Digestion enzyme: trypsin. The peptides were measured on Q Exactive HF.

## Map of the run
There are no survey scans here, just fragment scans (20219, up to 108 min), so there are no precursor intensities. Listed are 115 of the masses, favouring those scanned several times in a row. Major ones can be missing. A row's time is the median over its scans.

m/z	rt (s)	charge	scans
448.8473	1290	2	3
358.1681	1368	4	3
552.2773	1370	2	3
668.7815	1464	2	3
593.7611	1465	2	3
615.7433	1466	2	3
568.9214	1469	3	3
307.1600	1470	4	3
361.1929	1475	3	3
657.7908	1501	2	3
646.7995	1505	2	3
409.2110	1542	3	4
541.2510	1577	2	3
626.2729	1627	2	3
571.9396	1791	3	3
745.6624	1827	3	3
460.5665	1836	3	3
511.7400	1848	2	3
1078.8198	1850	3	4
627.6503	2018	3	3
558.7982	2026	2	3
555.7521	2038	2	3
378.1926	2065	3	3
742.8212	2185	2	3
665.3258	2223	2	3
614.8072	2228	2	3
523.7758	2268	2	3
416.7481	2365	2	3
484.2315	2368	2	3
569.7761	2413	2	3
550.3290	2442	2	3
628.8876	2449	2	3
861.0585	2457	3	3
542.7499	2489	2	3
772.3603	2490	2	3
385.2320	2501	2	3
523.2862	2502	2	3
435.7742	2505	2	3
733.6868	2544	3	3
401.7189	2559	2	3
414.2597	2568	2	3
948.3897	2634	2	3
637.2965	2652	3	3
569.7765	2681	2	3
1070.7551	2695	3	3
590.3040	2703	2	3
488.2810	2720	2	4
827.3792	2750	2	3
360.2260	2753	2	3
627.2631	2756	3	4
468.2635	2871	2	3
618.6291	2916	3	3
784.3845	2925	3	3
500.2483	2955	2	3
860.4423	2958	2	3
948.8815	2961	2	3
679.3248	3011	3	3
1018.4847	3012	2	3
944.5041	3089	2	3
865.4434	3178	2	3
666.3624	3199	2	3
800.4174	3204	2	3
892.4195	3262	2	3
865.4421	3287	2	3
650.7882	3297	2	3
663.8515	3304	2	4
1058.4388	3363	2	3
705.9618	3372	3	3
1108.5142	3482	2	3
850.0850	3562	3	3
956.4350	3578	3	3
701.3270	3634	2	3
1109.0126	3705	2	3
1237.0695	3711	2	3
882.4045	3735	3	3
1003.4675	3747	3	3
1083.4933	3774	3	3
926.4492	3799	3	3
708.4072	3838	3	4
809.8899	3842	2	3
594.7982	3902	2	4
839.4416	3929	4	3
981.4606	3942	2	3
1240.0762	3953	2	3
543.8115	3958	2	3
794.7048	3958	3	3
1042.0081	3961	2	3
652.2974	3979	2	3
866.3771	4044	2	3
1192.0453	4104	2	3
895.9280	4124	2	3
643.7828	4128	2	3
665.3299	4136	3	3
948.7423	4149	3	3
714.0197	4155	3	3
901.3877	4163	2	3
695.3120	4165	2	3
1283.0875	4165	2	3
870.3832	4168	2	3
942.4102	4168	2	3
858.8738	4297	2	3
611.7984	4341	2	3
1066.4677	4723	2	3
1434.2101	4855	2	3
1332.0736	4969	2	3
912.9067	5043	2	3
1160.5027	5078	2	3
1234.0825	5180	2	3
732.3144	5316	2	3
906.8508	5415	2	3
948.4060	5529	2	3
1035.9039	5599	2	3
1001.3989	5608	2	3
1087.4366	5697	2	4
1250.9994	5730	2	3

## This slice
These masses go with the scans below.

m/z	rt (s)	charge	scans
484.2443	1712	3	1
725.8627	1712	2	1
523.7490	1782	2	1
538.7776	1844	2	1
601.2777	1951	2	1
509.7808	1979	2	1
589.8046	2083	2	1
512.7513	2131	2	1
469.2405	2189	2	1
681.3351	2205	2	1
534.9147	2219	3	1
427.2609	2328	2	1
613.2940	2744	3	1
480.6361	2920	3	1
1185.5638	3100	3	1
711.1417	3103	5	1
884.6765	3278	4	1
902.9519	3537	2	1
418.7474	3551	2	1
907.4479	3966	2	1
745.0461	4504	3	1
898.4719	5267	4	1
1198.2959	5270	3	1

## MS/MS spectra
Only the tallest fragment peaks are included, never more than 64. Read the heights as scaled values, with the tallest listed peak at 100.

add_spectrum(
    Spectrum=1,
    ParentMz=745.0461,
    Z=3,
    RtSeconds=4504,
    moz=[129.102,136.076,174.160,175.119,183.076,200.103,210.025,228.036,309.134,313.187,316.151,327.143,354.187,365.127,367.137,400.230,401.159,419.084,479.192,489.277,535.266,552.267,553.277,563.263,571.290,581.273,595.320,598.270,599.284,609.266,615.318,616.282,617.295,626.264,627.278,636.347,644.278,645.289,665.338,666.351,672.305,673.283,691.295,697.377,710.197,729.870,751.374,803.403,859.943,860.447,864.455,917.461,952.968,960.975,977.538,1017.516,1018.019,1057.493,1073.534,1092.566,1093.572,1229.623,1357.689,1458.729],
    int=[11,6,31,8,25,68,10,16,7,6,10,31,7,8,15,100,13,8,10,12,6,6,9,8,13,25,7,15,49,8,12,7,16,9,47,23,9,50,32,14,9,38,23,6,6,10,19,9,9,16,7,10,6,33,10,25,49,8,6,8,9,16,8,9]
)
Best candidate: AQISDLFTQHDLIDFSLNR
Probability correct: 0.99
Matched peaks:
175.119 y1
183.076 b2-NH3
200.103 b2
313.187 b3
316.151 internal-ISD
489.277 y4
571.290 b10^2
615.318 y10^2
636.347 y5
729.870 y12^2
751.374 y6
803.403 y13^2
859.943 y14^2
860.447 y14^2 13C
864.455 y7
917.461 y15^2
960.975 y16^2
977.538 y8
1017.516 y17^2
1018.019 y17^2 13C
1092.566 y9
1093.572 y9 13C
1229.623 y10
1357.689 y11
1458.729 y12

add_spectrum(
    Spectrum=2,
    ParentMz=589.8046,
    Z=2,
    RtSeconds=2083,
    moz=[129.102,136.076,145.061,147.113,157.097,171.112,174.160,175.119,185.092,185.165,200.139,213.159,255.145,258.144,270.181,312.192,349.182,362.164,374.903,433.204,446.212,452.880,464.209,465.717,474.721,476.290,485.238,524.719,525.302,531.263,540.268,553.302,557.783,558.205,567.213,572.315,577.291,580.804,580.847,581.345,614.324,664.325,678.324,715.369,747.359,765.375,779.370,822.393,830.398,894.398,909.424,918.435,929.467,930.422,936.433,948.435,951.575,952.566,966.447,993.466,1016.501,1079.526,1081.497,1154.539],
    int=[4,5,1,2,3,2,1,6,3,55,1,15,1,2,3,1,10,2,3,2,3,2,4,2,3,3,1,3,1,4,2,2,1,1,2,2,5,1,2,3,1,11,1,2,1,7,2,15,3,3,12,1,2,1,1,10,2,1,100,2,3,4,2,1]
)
Best candidate: VIGSGTSLDSSR
Probability correct: 0.99
Matched peaks:
145.061 internal-GS
171.112 internal-IG
175.119 y1
185.165 a2
213.159 b2
258.144 internal-IGS
270.181 b3
349.182 y3
446.212 y9-H2O^2
464.209 y4
474.721 y10-H2O^2
531.263 y11-H2O^2
540.268 y11^2
577.291 y5
580.804 parent-H2O^2
664.325 y6
747.359 y7-H2O
765.375 y7
822.393 y8
909.424 y9
948.435 y10-H2O
966.447 y10
1079.526 y11

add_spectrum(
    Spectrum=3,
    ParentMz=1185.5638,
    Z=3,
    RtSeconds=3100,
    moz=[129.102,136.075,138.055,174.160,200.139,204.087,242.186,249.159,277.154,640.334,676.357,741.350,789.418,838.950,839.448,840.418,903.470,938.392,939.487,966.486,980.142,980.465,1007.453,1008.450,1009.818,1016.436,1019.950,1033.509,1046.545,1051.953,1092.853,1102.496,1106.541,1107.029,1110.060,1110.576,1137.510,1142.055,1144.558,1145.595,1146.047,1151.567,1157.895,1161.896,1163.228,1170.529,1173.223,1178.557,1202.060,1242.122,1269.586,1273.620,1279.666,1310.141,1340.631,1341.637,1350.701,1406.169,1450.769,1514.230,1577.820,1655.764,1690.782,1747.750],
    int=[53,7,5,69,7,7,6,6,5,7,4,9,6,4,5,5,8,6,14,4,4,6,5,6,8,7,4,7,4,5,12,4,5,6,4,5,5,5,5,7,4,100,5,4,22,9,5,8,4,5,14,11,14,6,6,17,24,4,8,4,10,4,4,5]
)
Best candidate: YLSYSGAQHYVAM[+15.9949]SGDEVGAVAKPDVVATSGSYR isolated at M+3
Probability correct: 0.99
Matched peaks:
136.075 Imm-Y
200.139 internal-AK
249.159 a2
277.154 b2
640.334 y12^2
741.350 y7
789.418 y16^2
838.950 y17^2
839.448 y17^2 13C
840.418 y8
903.470 y18^2
938.392 b17^2
939.487 y9
1007.453 b9
1008.450 b9 13C
1016.436 b19^2
1051.953 b20^2
1106.541 y22^2
1142.055 y23^2
1151.567 y11
1163.228 parent-CH4SO^3
1170.529 b10
1178.557 parent-H2O^3
1269.586 b11
1279.666 y12
1340.631 b12
1341.637 y26^2
1350.701 y13
1406.169 b27^2
1577.820 y16

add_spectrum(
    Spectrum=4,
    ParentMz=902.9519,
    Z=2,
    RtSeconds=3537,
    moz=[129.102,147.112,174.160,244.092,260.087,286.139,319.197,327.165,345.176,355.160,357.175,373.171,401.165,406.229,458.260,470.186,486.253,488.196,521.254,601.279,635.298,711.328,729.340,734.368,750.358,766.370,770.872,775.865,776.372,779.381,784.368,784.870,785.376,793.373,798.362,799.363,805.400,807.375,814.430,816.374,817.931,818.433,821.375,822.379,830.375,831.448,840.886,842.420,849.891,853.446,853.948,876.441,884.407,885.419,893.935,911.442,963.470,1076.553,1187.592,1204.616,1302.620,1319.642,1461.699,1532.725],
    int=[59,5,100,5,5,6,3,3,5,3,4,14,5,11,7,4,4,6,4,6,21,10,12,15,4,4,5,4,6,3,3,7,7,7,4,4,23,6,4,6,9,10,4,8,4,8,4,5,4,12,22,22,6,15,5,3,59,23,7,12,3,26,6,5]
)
Best candidate: ISDGLDQLSAAVNDSATK
Probability correct: 0.99
Matched peaks:
129.102 y1-H2O
147.112 y1
244.092 internal-DQ
260.087 internal-SDG
286.139 internal-DGL
319.197 y3
345.176 a4
355.160 b4-H2O
357.175 internal-LDQ
373.171 b4
401.165 internal-DGLD
406.229 y4
458.260 a5
486.253 b5
521.254 y5
601.279 b6
635.298 y6
711.328 b7-H2O
729.340 b7
734.368 y7
805.400 y8
814.430 a8
842.420 b8
876.441 y9
893.935 parent-H2O^2
911.442 b9-H2O
963.470 y10
1076.553 y11
1187.592 y12-NH3
1204.616 y12
1302.620 y13-NH3
1319.642 y13

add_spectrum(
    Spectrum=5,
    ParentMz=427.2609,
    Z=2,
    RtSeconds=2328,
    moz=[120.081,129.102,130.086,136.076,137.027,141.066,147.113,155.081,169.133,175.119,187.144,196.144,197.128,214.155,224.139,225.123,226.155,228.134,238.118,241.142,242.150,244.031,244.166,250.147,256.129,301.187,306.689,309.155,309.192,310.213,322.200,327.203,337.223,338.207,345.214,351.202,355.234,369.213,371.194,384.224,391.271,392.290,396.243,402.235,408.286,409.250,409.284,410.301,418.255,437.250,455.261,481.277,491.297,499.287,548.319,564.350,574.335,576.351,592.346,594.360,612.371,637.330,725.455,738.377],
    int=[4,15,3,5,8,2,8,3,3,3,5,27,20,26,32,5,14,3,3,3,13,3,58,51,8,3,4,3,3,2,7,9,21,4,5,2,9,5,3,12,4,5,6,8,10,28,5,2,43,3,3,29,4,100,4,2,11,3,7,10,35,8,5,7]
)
Best candidate: QLLPGTPK
Probability correct: 0.99
Matched peaks:
129.102 y1-H2O
130.086 y1-NH3
147.113 y1
155.081 internal-PG
214.155 a2
224.139 b2-H2O
225.123 b2-NH3
226.155 y2-H2O
238.118 internal-PGT-H2O
241.142 y5-H2O^2
242.150 b2
244.166 y2
250.147 y5^2
256.129 internal-PGT
306.689 y6^2
327.203 y3-H2O
337.223 b3-H2O
338.207 b3-NH3
345.214 y3
355.234 b3
369.213 internal-LPGT
384.224 y4-H2O
402.235 y4
418.255 parent-H2O^2
481.277 y5-H2O
491.297 b5-H2O
499.287 y5
592.346 b6-H2O
594.360 y6-H2O
612.371 y6
725.455 y7

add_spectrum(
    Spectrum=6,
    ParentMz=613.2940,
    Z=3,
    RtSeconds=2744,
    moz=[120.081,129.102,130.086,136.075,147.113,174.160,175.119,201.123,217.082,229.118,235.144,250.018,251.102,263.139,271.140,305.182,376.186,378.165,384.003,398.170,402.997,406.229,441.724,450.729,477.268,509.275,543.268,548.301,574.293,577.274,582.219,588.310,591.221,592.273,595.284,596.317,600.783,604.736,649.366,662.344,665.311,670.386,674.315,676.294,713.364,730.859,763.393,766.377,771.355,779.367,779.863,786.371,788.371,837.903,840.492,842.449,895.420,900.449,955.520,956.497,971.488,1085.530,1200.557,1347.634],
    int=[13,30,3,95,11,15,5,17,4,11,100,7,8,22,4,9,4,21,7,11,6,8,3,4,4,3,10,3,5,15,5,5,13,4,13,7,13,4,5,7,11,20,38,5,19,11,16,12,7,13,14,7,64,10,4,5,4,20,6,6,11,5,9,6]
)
Best candidate: YVDLFDNAHTNAATGTK
Probability correct: 0.99
Matched peaks:
120.081 Imm-F
129.102 y1-H2O
130.086 y1-NH3
136.075 Imm-Y
147.113 y1
201.123 internal-DL-CO
229.118 internal-DL
235.144 a2
263.139 b2
305.182 y3
376.186 internal-DLF
378.165 b3
406.229 y4
441.724 y9-H2O^2
450.729 y9^2
477.268 y5
543.268 y11^2
548.301 y6
592.273 y12-NH3^2
600.783 y12^2
662.344 y7
665.311 y13-H2O^2
674.315 y13^2
730.859 y14^2
763.393 y8
779.367 y15-H2O^2
779.863 y15-NH3^2
788.371 y15^2
837.903 y16^2
900.449 y9
971.488 y10
1085.530 y11
1200.557 y12
1347.634 y13

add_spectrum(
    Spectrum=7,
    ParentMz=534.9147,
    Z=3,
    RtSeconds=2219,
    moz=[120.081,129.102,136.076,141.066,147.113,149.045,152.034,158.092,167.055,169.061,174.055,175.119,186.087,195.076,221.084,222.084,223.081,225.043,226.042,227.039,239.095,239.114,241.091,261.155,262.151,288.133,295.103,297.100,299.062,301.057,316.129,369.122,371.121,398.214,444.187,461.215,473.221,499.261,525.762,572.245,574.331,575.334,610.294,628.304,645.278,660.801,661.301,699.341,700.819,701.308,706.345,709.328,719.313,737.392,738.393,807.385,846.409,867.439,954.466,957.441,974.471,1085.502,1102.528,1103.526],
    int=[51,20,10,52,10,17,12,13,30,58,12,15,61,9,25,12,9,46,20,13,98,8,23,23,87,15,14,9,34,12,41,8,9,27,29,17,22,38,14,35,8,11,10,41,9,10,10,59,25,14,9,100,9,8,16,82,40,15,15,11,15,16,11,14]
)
Best candidate: ANPW[+31.9898]QQFAETHNK
Probability correct: 0.90
Matched peaks:
120.081 Imm-F
129.102 y1-H2O
147.113 y1
158.092 a2
169.061 b2-NH3
186.087 b2
261.155 y2
398.214 y3
444.187 internal-PW[+31.9898]Q
473.221 y11^3
499.261 y4
572.245 internal-PW[+31.9898]QQ
610.294 y5-H2O
628.304 y5
660.801 y10^2
661.301 y10^2 13C
699.341 y6
700.819 y11-NH3^2
709.328 y11^2
719.313 internal-PW[+31.9898]QQF
846.409 y7
957.441 y8-NH3
974.471 y8
1085.502 y9-NH3
1102.528 y9
1103.526 y9 13C

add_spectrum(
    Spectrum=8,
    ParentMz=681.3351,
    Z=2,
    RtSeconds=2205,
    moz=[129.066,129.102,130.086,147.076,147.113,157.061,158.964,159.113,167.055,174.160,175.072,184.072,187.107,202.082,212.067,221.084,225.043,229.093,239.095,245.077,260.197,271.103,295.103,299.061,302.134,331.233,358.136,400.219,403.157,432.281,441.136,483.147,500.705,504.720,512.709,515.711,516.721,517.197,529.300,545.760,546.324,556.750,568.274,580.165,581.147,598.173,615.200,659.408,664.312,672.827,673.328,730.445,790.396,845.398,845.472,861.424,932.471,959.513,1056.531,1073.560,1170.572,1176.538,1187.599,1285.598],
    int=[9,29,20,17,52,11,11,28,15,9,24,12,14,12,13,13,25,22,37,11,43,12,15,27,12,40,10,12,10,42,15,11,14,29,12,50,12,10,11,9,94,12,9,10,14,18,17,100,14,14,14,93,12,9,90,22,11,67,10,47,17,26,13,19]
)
Best candidate: SSNNNDALNTALK
Probability correct: 0.99
Matched peaks:
129.102 y1-H2O
130.086 y1-NH3
147.076 a2
147.113 y1
157.061 b2-H2O
175.072 b2
184.072 internal-SN-H2O
202.082 internal-SN
229.093 internal-NN
260.197 y2
271.103 b3-H2O
331.233 y3
400.219 internal-ALNT
403.157 b4
432.281 y4
517.197 b5
529.300 y5-NH3
546.324 y5
615.200 b6-NH3
659.408 y6
672.827 parent-NH3^2
673.328 parent-NH3^2 13C
730.445 y7
845.472 y8
959.513 y9
1056.531 y10-NH3
1073.560 y10
1170.572 y11-NH3
1187.599 y11
Looks chimeric with: SVDEAANSDIVDK, 2+, precursor 681.82. Ions: b2 187.107, b3 302.134, y7 790.396, y8 861.424, y9 932.471, y11 1176.538

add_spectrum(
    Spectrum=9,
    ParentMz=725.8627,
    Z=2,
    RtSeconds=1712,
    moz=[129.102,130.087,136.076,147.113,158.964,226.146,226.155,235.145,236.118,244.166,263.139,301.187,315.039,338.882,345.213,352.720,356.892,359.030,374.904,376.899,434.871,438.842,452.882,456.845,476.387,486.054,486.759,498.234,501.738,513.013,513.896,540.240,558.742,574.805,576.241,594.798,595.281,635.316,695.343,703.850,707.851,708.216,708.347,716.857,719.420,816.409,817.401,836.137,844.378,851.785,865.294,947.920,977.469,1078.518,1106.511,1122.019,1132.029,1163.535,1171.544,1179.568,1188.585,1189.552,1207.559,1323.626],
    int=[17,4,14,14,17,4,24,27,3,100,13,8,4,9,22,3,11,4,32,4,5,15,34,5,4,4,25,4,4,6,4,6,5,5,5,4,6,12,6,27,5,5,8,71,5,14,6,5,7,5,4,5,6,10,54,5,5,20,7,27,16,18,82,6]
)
Best candidate: YVTDRPSTGETPK
Probability correct: 0.99
Matched peaks:
129.102 y1-H2O
130.087 y1-NH3
136.076 Imm-Y
147.113 y1
226.155 y2-H2O
235.145 a2
244.166 y2
263.139 b2
345.213 y3
486.759 y9^2
594.798 y11^2
595.281 b11-H2O^2
635.316 b5
716.857 parent-H2O^2
816.409 y8
977.469 b9
1078.518 a10
1106.511 b10
1179.568 a11
1188.585 y11
1189.552 b11-H2O
1207.559 b11

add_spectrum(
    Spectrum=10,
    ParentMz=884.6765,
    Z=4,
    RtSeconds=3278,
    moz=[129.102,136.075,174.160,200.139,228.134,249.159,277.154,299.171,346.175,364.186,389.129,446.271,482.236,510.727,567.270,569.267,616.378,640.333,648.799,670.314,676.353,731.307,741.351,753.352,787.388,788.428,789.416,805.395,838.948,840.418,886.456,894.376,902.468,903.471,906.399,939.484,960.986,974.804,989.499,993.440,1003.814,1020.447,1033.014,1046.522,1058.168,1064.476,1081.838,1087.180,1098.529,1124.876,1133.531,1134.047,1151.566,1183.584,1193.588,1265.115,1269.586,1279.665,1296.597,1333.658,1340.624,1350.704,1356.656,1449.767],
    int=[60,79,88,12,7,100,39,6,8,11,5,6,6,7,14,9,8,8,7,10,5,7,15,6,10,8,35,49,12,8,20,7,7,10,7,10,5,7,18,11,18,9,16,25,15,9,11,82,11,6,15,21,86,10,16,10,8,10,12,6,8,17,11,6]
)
Best candidate: YLSYSGAQHYVAMSGDEVGAVAKPDVVATSGSYR
Probability correct: 0.99
Matched peaks:
136.075 Imm-Y
200.139 internal-AK
228.134 internal-VGA
249.159 a2
277.154 b2
299.171 internal-GAVA
346.175 b3-H2O
364.186 b3
389.129 internal-SGDE
482.236 y4
569.267 y5
640.333 y12^2
670.314 y6
741.351 y7
789.416 y16^2
838.948 y17^2
840.418 y8
903.471 y18^2
939.484 y9
960.986 y19^2
974.804 y29^3
989.499 y20^2
1003.814 y30^3
1033.014 y21^2
1058.168 y31^3
1087.180 y32^3
1098.529 y22^2
1124.876 y33^3
1134.047 y23^2
1151.566 y11
1183.584 y24^2
1265.115 y25^2
1269.586 b11
1279.665 y12
1340.624 b12
1350.704 y13
1449.767 y14

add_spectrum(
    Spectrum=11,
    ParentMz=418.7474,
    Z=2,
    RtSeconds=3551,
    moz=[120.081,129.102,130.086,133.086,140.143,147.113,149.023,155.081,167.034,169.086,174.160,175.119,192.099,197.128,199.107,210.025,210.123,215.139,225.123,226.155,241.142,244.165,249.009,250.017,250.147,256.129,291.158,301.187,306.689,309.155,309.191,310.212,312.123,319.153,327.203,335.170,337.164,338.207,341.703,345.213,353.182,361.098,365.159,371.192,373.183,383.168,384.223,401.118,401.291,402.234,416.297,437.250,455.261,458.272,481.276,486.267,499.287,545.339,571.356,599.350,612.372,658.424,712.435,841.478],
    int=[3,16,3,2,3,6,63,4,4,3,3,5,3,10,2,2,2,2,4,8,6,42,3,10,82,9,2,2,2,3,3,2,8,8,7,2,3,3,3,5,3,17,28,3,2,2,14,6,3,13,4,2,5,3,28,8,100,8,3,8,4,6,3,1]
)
Against scan 5, the neutral mass is about 17.03 Da lighter. Recurring here: that scan's y1, y2, y3, y4, y5, y5^2, y6 and y6^2. Moved by the same mass: scan 5's b2 to 225.123, b3 to 338.207.
Best candidate: [-17.0265]-QLLPGTPK
Probability correct: 0.99
Matched peaks:
129.102 y1-H2O
130.086 y1-NH3
147.113 y1
155.081 internal-PG
197.128 a2
199.107 internal-TP
225.123 b2
226.155 y2-H2O
241.142 y5-H2O^2
244.165 y2
250.147 y5^2
256.129 internal-PGT
306.689 y6^2
310.212 a3
327.203 y3-H2O
338.207 b3
345.213 y3
353.182 internal-PGTP
384.223 y4-H2O
402.234 y4
481.276 y5-H2O
499.287 y5
612.372 y6

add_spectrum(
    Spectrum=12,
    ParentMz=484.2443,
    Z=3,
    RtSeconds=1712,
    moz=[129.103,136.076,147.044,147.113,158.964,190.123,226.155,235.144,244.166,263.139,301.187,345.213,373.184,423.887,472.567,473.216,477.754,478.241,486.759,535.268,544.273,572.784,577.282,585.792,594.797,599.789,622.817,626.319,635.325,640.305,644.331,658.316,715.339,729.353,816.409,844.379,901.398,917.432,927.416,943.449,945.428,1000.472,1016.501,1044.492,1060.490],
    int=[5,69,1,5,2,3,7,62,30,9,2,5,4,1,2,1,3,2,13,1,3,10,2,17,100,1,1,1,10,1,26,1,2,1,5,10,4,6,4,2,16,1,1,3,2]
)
Same neutral mass as scan 9, at another charge and at about the same time. Shared peaks include that scan's b2, y1, y2, y3, y8, y9^2 and y11^2.
Best candidate: YVTDRPSTGETPK
Probability correct: 0.99
Matched peaks:
129.103 y1-H2O
136.076 Imm-Y
147.113 y1
226.155 y2-H2O
235.144 a2
244.166 y2
263.139 b2
345.213 y3
373.184 internal-TDR
477.754 y9-H2O^2
478.241 parent-H2O^3
486.759 y9^2
535.268 y10-H2O^2
544.273 y10^2
585.792 y11-H2O^2
594.797 y11^2
644.331 y12^2
715.339 b6-NH3
816.409 y8

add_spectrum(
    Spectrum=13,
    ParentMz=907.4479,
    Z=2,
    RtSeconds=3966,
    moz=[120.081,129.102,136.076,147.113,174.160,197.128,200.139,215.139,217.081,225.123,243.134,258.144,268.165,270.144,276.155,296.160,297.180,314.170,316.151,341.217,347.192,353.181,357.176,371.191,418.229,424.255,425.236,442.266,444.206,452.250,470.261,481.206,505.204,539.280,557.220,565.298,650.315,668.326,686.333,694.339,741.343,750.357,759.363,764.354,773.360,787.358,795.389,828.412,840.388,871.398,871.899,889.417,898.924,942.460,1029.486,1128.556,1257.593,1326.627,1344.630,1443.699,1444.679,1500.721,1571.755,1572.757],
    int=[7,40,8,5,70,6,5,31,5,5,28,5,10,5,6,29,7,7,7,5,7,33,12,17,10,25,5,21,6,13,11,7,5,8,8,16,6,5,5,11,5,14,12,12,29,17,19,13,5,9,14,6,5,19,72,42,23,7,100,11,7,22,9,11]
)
Best candidate: ELAGVSEVSFTEFAAEK
Probability correct: 0.99
Matched peaks:
120.081 Imm-F
129.102 y1-H2O
147.113 y1
215.139 a2
217.081 internal-SE
225.123 b2-H2O
243.134 b2
258.144 y2-H2O
276.155 y2
296.160 b3-H2O
314.170 b3
316.151 internal-VSE
341.217 internal-LAGV
347.192 y3
353.181 b4-H2O
371.191 b4
418.229 y4
442.266 a5
452.250 b5-H2O
470.261 b5
539.280 b6-H2O
565.298 y5
668.326 b7-H2O
686.333 b7
694.339 y6
795.389 y7
898.924 parent-NH3^2
942.460 y8
1029.486 y9
1128.556 y10
1257.593 y11
1326.627 y12-H2O
1344.630 y12
1443.699 y13
1500.721 y14
1571.755 y15
1572.757 y15 13C

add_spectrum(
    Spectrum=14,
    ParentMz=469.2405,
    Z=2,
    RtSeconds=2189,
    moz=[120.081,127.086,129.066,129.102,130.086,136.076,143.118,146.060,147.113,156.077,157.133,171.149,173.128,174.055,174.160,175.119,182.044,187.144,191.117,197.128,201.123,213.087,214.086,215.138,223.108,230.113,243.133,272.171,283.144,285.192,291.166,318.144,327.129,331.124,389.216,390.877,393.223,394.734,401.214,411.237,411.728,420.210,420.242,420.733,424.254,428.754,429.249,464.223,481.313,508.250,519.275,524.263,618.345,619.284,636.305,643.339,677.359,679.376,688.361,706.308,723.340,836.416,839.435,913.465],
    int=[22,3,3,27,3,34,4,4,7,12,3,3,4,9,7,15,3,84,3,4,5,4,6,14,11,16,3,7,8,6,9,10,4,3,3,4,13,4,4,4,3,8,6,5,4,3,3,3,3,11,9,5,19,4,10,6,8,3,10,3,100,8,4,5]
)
Best candidate: TLSQDFAR
Probability correct: 0.99
Matched peaks:
120.081 Imm-F
173.128 internal-LS-CO
175.119 y1
187.144 a2
197.128 b2-H2O
201.123 internal-LS
215.138 b2
331.124 internal-SQD
393.223 y3
508.250 y4
619.284 y5-NH3
636.305 y5
706.308 y6-NH3
723.340 y6
836.416 y7

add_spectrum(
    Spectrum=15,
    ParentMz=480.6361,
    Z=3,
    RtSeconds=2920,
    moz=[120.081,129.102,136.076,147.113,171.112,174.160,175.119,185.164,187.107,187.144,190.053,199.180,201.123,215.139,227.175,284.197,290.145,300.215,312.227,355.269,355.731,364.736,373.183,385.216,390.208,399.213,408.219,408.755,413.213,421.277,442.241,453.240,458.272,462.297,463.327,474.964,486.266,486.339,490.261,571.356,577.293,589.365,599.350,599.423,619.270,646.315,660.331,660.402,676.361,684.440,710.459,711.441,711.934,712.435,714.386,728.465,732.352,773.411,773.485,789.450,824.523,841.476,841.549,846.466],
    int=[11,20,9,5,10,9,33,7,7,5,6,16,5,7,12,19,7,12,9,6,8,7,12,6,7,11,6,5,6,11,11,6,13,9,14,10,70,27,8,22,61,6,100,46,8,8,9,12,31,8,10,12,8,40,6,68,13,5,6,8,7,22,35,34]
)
Best candidate: no confident match

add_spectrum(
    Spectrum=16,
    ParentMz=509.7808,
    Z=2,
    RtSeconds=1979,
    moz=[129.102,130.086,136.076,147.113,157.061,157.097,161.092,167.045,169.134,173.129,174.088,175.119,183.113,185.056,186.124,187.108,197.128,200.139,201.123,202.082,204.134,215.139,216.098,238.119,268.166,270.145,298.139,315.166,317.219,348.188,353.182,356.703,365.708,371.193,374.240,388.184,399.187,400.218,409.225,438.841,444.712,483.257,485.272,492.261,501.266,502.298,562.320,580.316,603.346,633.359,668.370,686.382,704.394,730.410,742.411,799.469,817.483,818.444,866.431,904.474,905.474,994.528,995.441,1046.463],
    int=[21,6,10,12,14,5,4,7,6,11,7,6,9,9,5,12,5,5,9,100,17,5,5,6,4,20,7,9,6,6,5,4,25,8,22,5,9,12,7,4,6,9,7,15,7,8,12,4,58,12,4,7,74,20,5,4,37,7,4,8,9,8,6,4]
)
Best candidate: SNLTTQGLGK
Probability correct: 0.99
Matched peaks:
129.102 y1-H2O
130.086 y1-NH3
147.113 y1
174.088 a2
185.056 b2-NH3
186.124 y2-H2O
187.108 y2-NH3
197.128 internal-LT-H2O
202.082 b2
204.134 y2
215.139 internal-LT
298.139 b3-NH3
315.166 b3
317.219 y3
374.240 y4
388.184 internal-TTQG
399.187 b4-NH3
400.218 internal-TQGL
485.272 y5-NH3
501.266 parent-NH3^2
502.298 y5
603.346 y6
686.382 y7-H2O
704.394 y7
799.469 y8-H2O
817.483 y8

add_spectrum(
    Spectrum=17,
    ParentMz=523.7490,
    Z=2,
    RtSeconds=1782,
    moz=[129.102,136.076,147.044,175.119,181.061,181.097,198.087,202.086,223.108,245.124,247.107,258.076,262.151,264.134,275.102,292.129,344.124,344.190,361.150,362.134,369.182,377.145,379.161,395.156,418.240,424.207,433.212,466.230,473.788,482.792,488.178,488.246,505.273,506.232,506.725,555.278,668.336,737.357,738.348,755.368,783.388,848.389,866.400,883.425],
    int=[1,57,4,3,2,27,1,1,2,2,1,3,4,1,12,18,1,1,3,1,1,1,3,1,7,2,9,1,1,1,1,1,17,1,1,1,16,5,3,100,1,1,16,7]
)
Best candidate: YQSYSGVSR
Probability correct: 0.99
Matched peaks:
136.076 Imm-Y
175.119 y1
245.124 y2-NH3
262.151 y2
264.134 a2
275.102 b2-NH3
292.129 b2
344.190 y3-NH3
361.150 b3-H2O
362.134 b3-NH3
369.182 y7-H2O^2
379.161 b3
395.156 internal-SYSG
418.240 y4
433.212 y8-H2O^2
488.246 y5-NH3
505.273 y5
668.336 y6
737.357 y7-H2O
738.348 y7-NH3
755.368 y7
866.400 y8-NH3
883.425 y8

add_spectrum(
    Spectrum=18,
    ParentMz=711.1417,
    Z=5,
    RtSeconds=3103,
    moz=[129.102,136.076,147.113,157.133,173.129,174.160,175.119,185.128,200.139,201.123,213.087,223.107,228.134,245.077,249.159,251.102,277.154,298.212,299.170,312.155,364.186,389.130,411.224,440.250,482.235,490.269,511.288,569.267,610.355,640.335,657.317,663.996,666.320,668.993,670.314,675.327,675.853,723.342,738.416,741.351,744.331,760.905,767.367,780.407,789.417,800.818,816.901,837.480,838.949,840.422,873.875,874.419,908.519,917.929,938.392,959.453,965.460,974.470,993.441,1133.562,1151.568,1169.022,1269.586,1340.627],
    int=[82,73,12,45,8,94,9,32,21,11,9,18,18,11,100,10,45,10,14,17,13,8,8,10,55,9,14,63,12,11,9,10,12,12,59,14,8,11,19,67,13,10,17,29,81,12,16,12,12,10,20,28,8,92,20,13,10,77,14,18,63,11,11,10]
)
Compared with scan 10, this peptide measures about 16.00 Da heavier. Shared peaks include scan 10's y5, y6, y7, y8, y11, y12^2, y16^2 and y17^2.
Best candidate: YLSYSGAQHYVAM[+15.9949]SGDEVGAVAKPDVVATSGSYR
Probability correct: 0.99
Matched peaks:
136.076 Imm-Y
173.129 internal-LS-CO
175.119 y1
200.139 internal-AK
201.123 internal-LS
213.087 internal-PD
223.107 internal-SY-CO
228.134 internal-VGA
245.077 internal-DE
249.159 a2
251.102 internal-SY
277.154 b2
299.170 internal-GAVA
312.155 internal-PDV
364.186 b3
389.130 internal-SGDE
411.224 internal-PDVV
440.250 internal-KPDV
482.235 y4
569.267 y5
640.335 y12^2
670.314 y6
675.853 y13^2
723.342 y7-H2O
741.351 y7
744.331 b13^2
760.905 y15^2
780.407 y16-H2O^2
789.417 y16^2
838.949 y17^2
840.422 y8
873.875 b16^2
938.392 b17^2
1133.562 y11-H2O
1151.568 y11
1269.586 b11
1340.627 b12

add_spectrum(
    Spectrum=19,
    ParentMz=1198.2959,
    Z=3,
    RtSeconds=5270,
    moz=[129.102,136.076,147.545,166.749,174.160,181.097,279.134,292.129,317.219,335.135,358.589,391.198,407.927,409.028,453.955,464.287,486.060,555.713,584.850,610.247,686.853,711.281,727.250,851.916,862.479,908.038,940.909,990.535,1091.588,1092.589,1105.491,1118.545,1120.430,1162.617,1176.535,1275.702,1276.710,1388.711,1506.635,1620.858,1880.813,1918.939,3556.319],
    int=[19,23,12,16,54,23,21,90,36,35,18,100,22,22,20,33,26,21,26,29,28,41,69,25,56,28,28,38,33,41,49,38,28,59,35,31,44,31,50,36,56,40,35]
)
Best candidate: YQVLPSVTAAQAILESGWGQSQLATQGNNLFGIK isolated at M+3
Probability correct: 0.85
Matched peaks:
129.102 y1-H2O
136.076 Imm-Y
292.129 b2
317.219 y3
391.198 b3
464.287 y4
862.479 y8
990.535 y9
1091.588 y10
1092.589 y10 13C
1162.617 y11
1275.702 y12
1276.710 y12 13C

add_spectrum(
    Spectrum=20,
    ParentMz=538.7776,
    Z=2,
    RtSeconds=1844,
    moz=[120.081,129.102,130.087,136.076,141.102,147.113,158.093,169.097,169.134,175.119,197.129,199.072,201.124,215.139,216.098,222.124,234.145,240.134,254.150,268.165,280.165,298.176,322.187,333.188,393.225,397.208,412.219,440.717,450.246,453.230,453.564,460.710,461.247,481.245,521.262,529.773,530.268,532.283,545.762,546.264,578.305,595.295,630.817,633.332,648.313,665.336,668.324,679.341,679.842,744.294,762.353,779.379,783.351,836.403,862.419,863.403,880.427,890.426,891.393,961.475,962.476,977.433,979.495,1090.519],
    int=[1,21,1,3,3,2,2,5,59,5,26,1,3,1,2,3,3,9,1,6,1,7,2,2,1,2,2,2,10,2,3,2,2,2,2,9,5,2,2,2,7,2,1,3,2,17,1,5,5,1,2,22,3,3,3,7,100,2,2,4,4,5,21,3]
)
Best candidate: PVTNSQGAFR
Probability correct: 0.99
Matched peaks:
120.081 Imm-F
158.093 y1-NH3
169.134 a2
175.119 y1
197.129 b2
201.124 internal-VT
216.098 internal-TN
280.165 b3-H2O
298.176 b3
322.187 y2
393.225 y3
412.219 b4
440.717 y8^2
450.246 y4
481.245 b5-H2O
529.773 parent-H2O^2
530.268 parent-NH3^2
578.305 y5
648.313 y6-NH3
665.336 y6
762.353 y7-NH3
779.379 y7
862.419 y8-H2O
863.403 y8-NH3
880.427 y8
962.476 y9-NH3
979.495 y9

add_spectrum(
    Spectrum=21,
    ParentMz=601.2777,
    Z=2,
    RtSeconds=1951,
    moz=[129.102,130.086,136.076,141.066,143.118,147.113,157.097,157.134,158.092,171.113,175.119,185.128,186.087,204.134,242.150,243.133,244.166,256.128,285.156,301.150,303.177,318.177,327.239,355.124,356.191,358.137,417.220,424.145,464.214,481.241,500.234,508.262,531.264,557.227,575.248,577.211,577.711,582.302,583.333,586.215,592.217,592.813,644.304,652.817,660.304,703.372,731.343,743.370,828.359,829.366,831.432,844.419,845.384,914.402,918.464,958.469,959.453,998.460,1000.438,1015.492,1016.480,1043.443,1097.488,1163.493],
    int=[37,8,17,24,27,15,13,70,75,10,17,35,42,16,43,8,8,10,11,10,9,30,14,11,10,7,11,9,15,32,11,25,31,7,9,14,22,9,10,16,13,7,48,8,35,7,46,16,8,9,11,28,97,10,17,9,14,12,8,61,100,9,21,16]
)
Best candidate: NAGDTVYYNGK
Probability correct: 0.99
Matched peaks:
129.102 y1-H2O
130.086 y1-NH3
136.076 Imm-Y
147.113 y1
158.092 a2
186.087 b2
204.134 y2
301.150 y3-NH3
318.177 y3
358.137 b4
464.214 y4-NH3
481.241 y4
644.304 y5
743.370 y6
844.419 y7
959.453 y8
998.460 y9-H2O

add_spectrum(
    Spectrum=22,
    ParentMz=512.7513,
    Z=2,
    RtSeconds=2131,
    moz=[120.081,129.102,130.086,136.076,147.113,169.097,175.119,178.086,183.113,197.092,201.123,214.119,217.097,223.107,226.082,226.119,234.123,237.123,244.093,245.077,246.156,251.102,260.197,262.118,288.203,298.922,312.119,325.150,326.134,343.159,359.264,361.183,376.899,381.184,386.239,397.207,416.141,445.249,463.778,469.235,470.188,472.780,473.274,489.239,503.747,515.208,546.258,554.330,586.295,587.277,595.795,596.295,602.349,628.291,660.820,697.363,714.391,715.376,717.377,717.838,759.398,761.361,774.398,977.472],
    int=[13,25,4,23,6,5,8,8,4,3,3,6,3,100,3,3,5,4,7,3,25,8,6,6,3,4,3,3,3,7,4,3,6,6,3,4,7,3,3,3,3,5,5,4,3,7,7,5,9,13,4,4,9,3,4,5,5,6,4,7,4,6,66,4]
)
Best candidate: SYGDNEVLK
Probability correct: 0.99
Matched peaks:
129.102 y1-H2O
130.086 y1-NH3
136.076 Imm-Y
147.113 y1
223.107 a2
226.082 internal-NE-H2O
244.093 internal-NE
251.102 b2
260.197 y2
325.150 internal-NEV-H2O
343.159 internal-NEV
359.264 y3
416.141 internal-GDNE
469.235 y8^2
503.747 parent-H2O^2
602.349 y5
717.377 y6
774.398 y7

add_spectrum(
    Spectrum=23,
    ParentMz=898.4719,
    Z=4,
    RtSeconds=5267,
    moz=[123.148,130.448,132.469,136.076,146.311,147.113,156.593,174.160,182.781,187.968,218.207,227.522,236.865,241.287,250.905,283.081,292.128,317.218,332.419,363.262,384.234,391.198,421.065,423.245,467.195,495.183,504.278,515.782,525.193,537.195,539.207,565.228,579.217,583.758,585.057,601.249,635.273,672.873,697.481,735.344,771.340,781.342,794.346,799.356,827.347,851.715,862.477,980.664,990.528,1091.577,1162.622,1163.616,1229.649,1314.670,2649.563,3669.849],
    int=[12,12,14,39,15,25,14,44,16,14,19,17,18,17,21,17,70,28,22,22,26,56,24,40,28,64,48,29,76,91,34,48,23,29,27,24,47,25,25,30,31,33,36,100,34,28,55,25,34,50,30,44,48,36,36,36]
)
Best candidate: YQVLPSVTAAQAILESGWGQSQLATQGNNLFGIK isolated at M+1
Probability correct: 0.85
Matched peaks:
136.076 Imm-Y
147.113 y1
292.128 b2
317.218 y3
391.198 b3
504.278 b4
862.477 y8
990.528 y9
1091.577 y10
1162.622 y11
1163.616 y11 13C
1229.649 b12

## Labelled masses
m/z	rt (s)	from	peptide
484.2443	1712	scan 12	YVTDRPSTGETPK
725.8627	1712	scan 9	YVTDRPSTGETPK
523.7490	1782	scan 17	YQSYSGVSR
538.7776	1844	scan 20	PVTNSQGAFR
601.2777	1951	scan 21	NAGDTVYYNGK
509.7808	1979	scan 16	SNLTTQGLGK
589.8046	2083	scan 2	VIGSGTSLDSSR
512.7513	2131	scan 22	SYGDNEVLK
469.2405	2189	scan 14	TLSQDFAR
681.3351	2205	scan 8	SSNNNDALNTALK
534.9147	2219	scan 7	ANPW[+31.9898]QQFAETHNK
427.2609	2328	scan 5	QLLPGTPK
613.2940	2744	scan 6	YVDLFDNAHTNAATGTK
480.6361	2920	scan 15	unassigned
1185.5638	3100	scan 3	YLSYSGAQHYVAM[+15.9949]SGDEVGAVAKPDVVATSGSYR isolated at M+3
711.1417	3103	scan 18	YLSYSGAQHYVAM[+15.9949]SGDEVGAVAKPDVVATSGSYR
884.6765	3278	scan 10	YLSYSGAQHYVAMSGDEVGAVAKPDVVATSGSYR
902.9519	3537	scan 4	ISDGLDQLSAAVNDSATK
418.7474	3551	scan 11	[-17.0265]-QLLPGTPK
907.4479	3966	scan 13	ELAGVSEVSFTEFAAEK
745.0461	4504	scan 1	AQISDLFTQHDLIDFSLNR
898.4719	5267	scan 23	YQVLPSVTAAQAILESGWGQSQLATQGNNLFGIK isolated at M+1
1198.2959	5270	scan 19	YQVLPSVTAAQAILESGWGQSQLATQGNNLFGIK isolated at M+3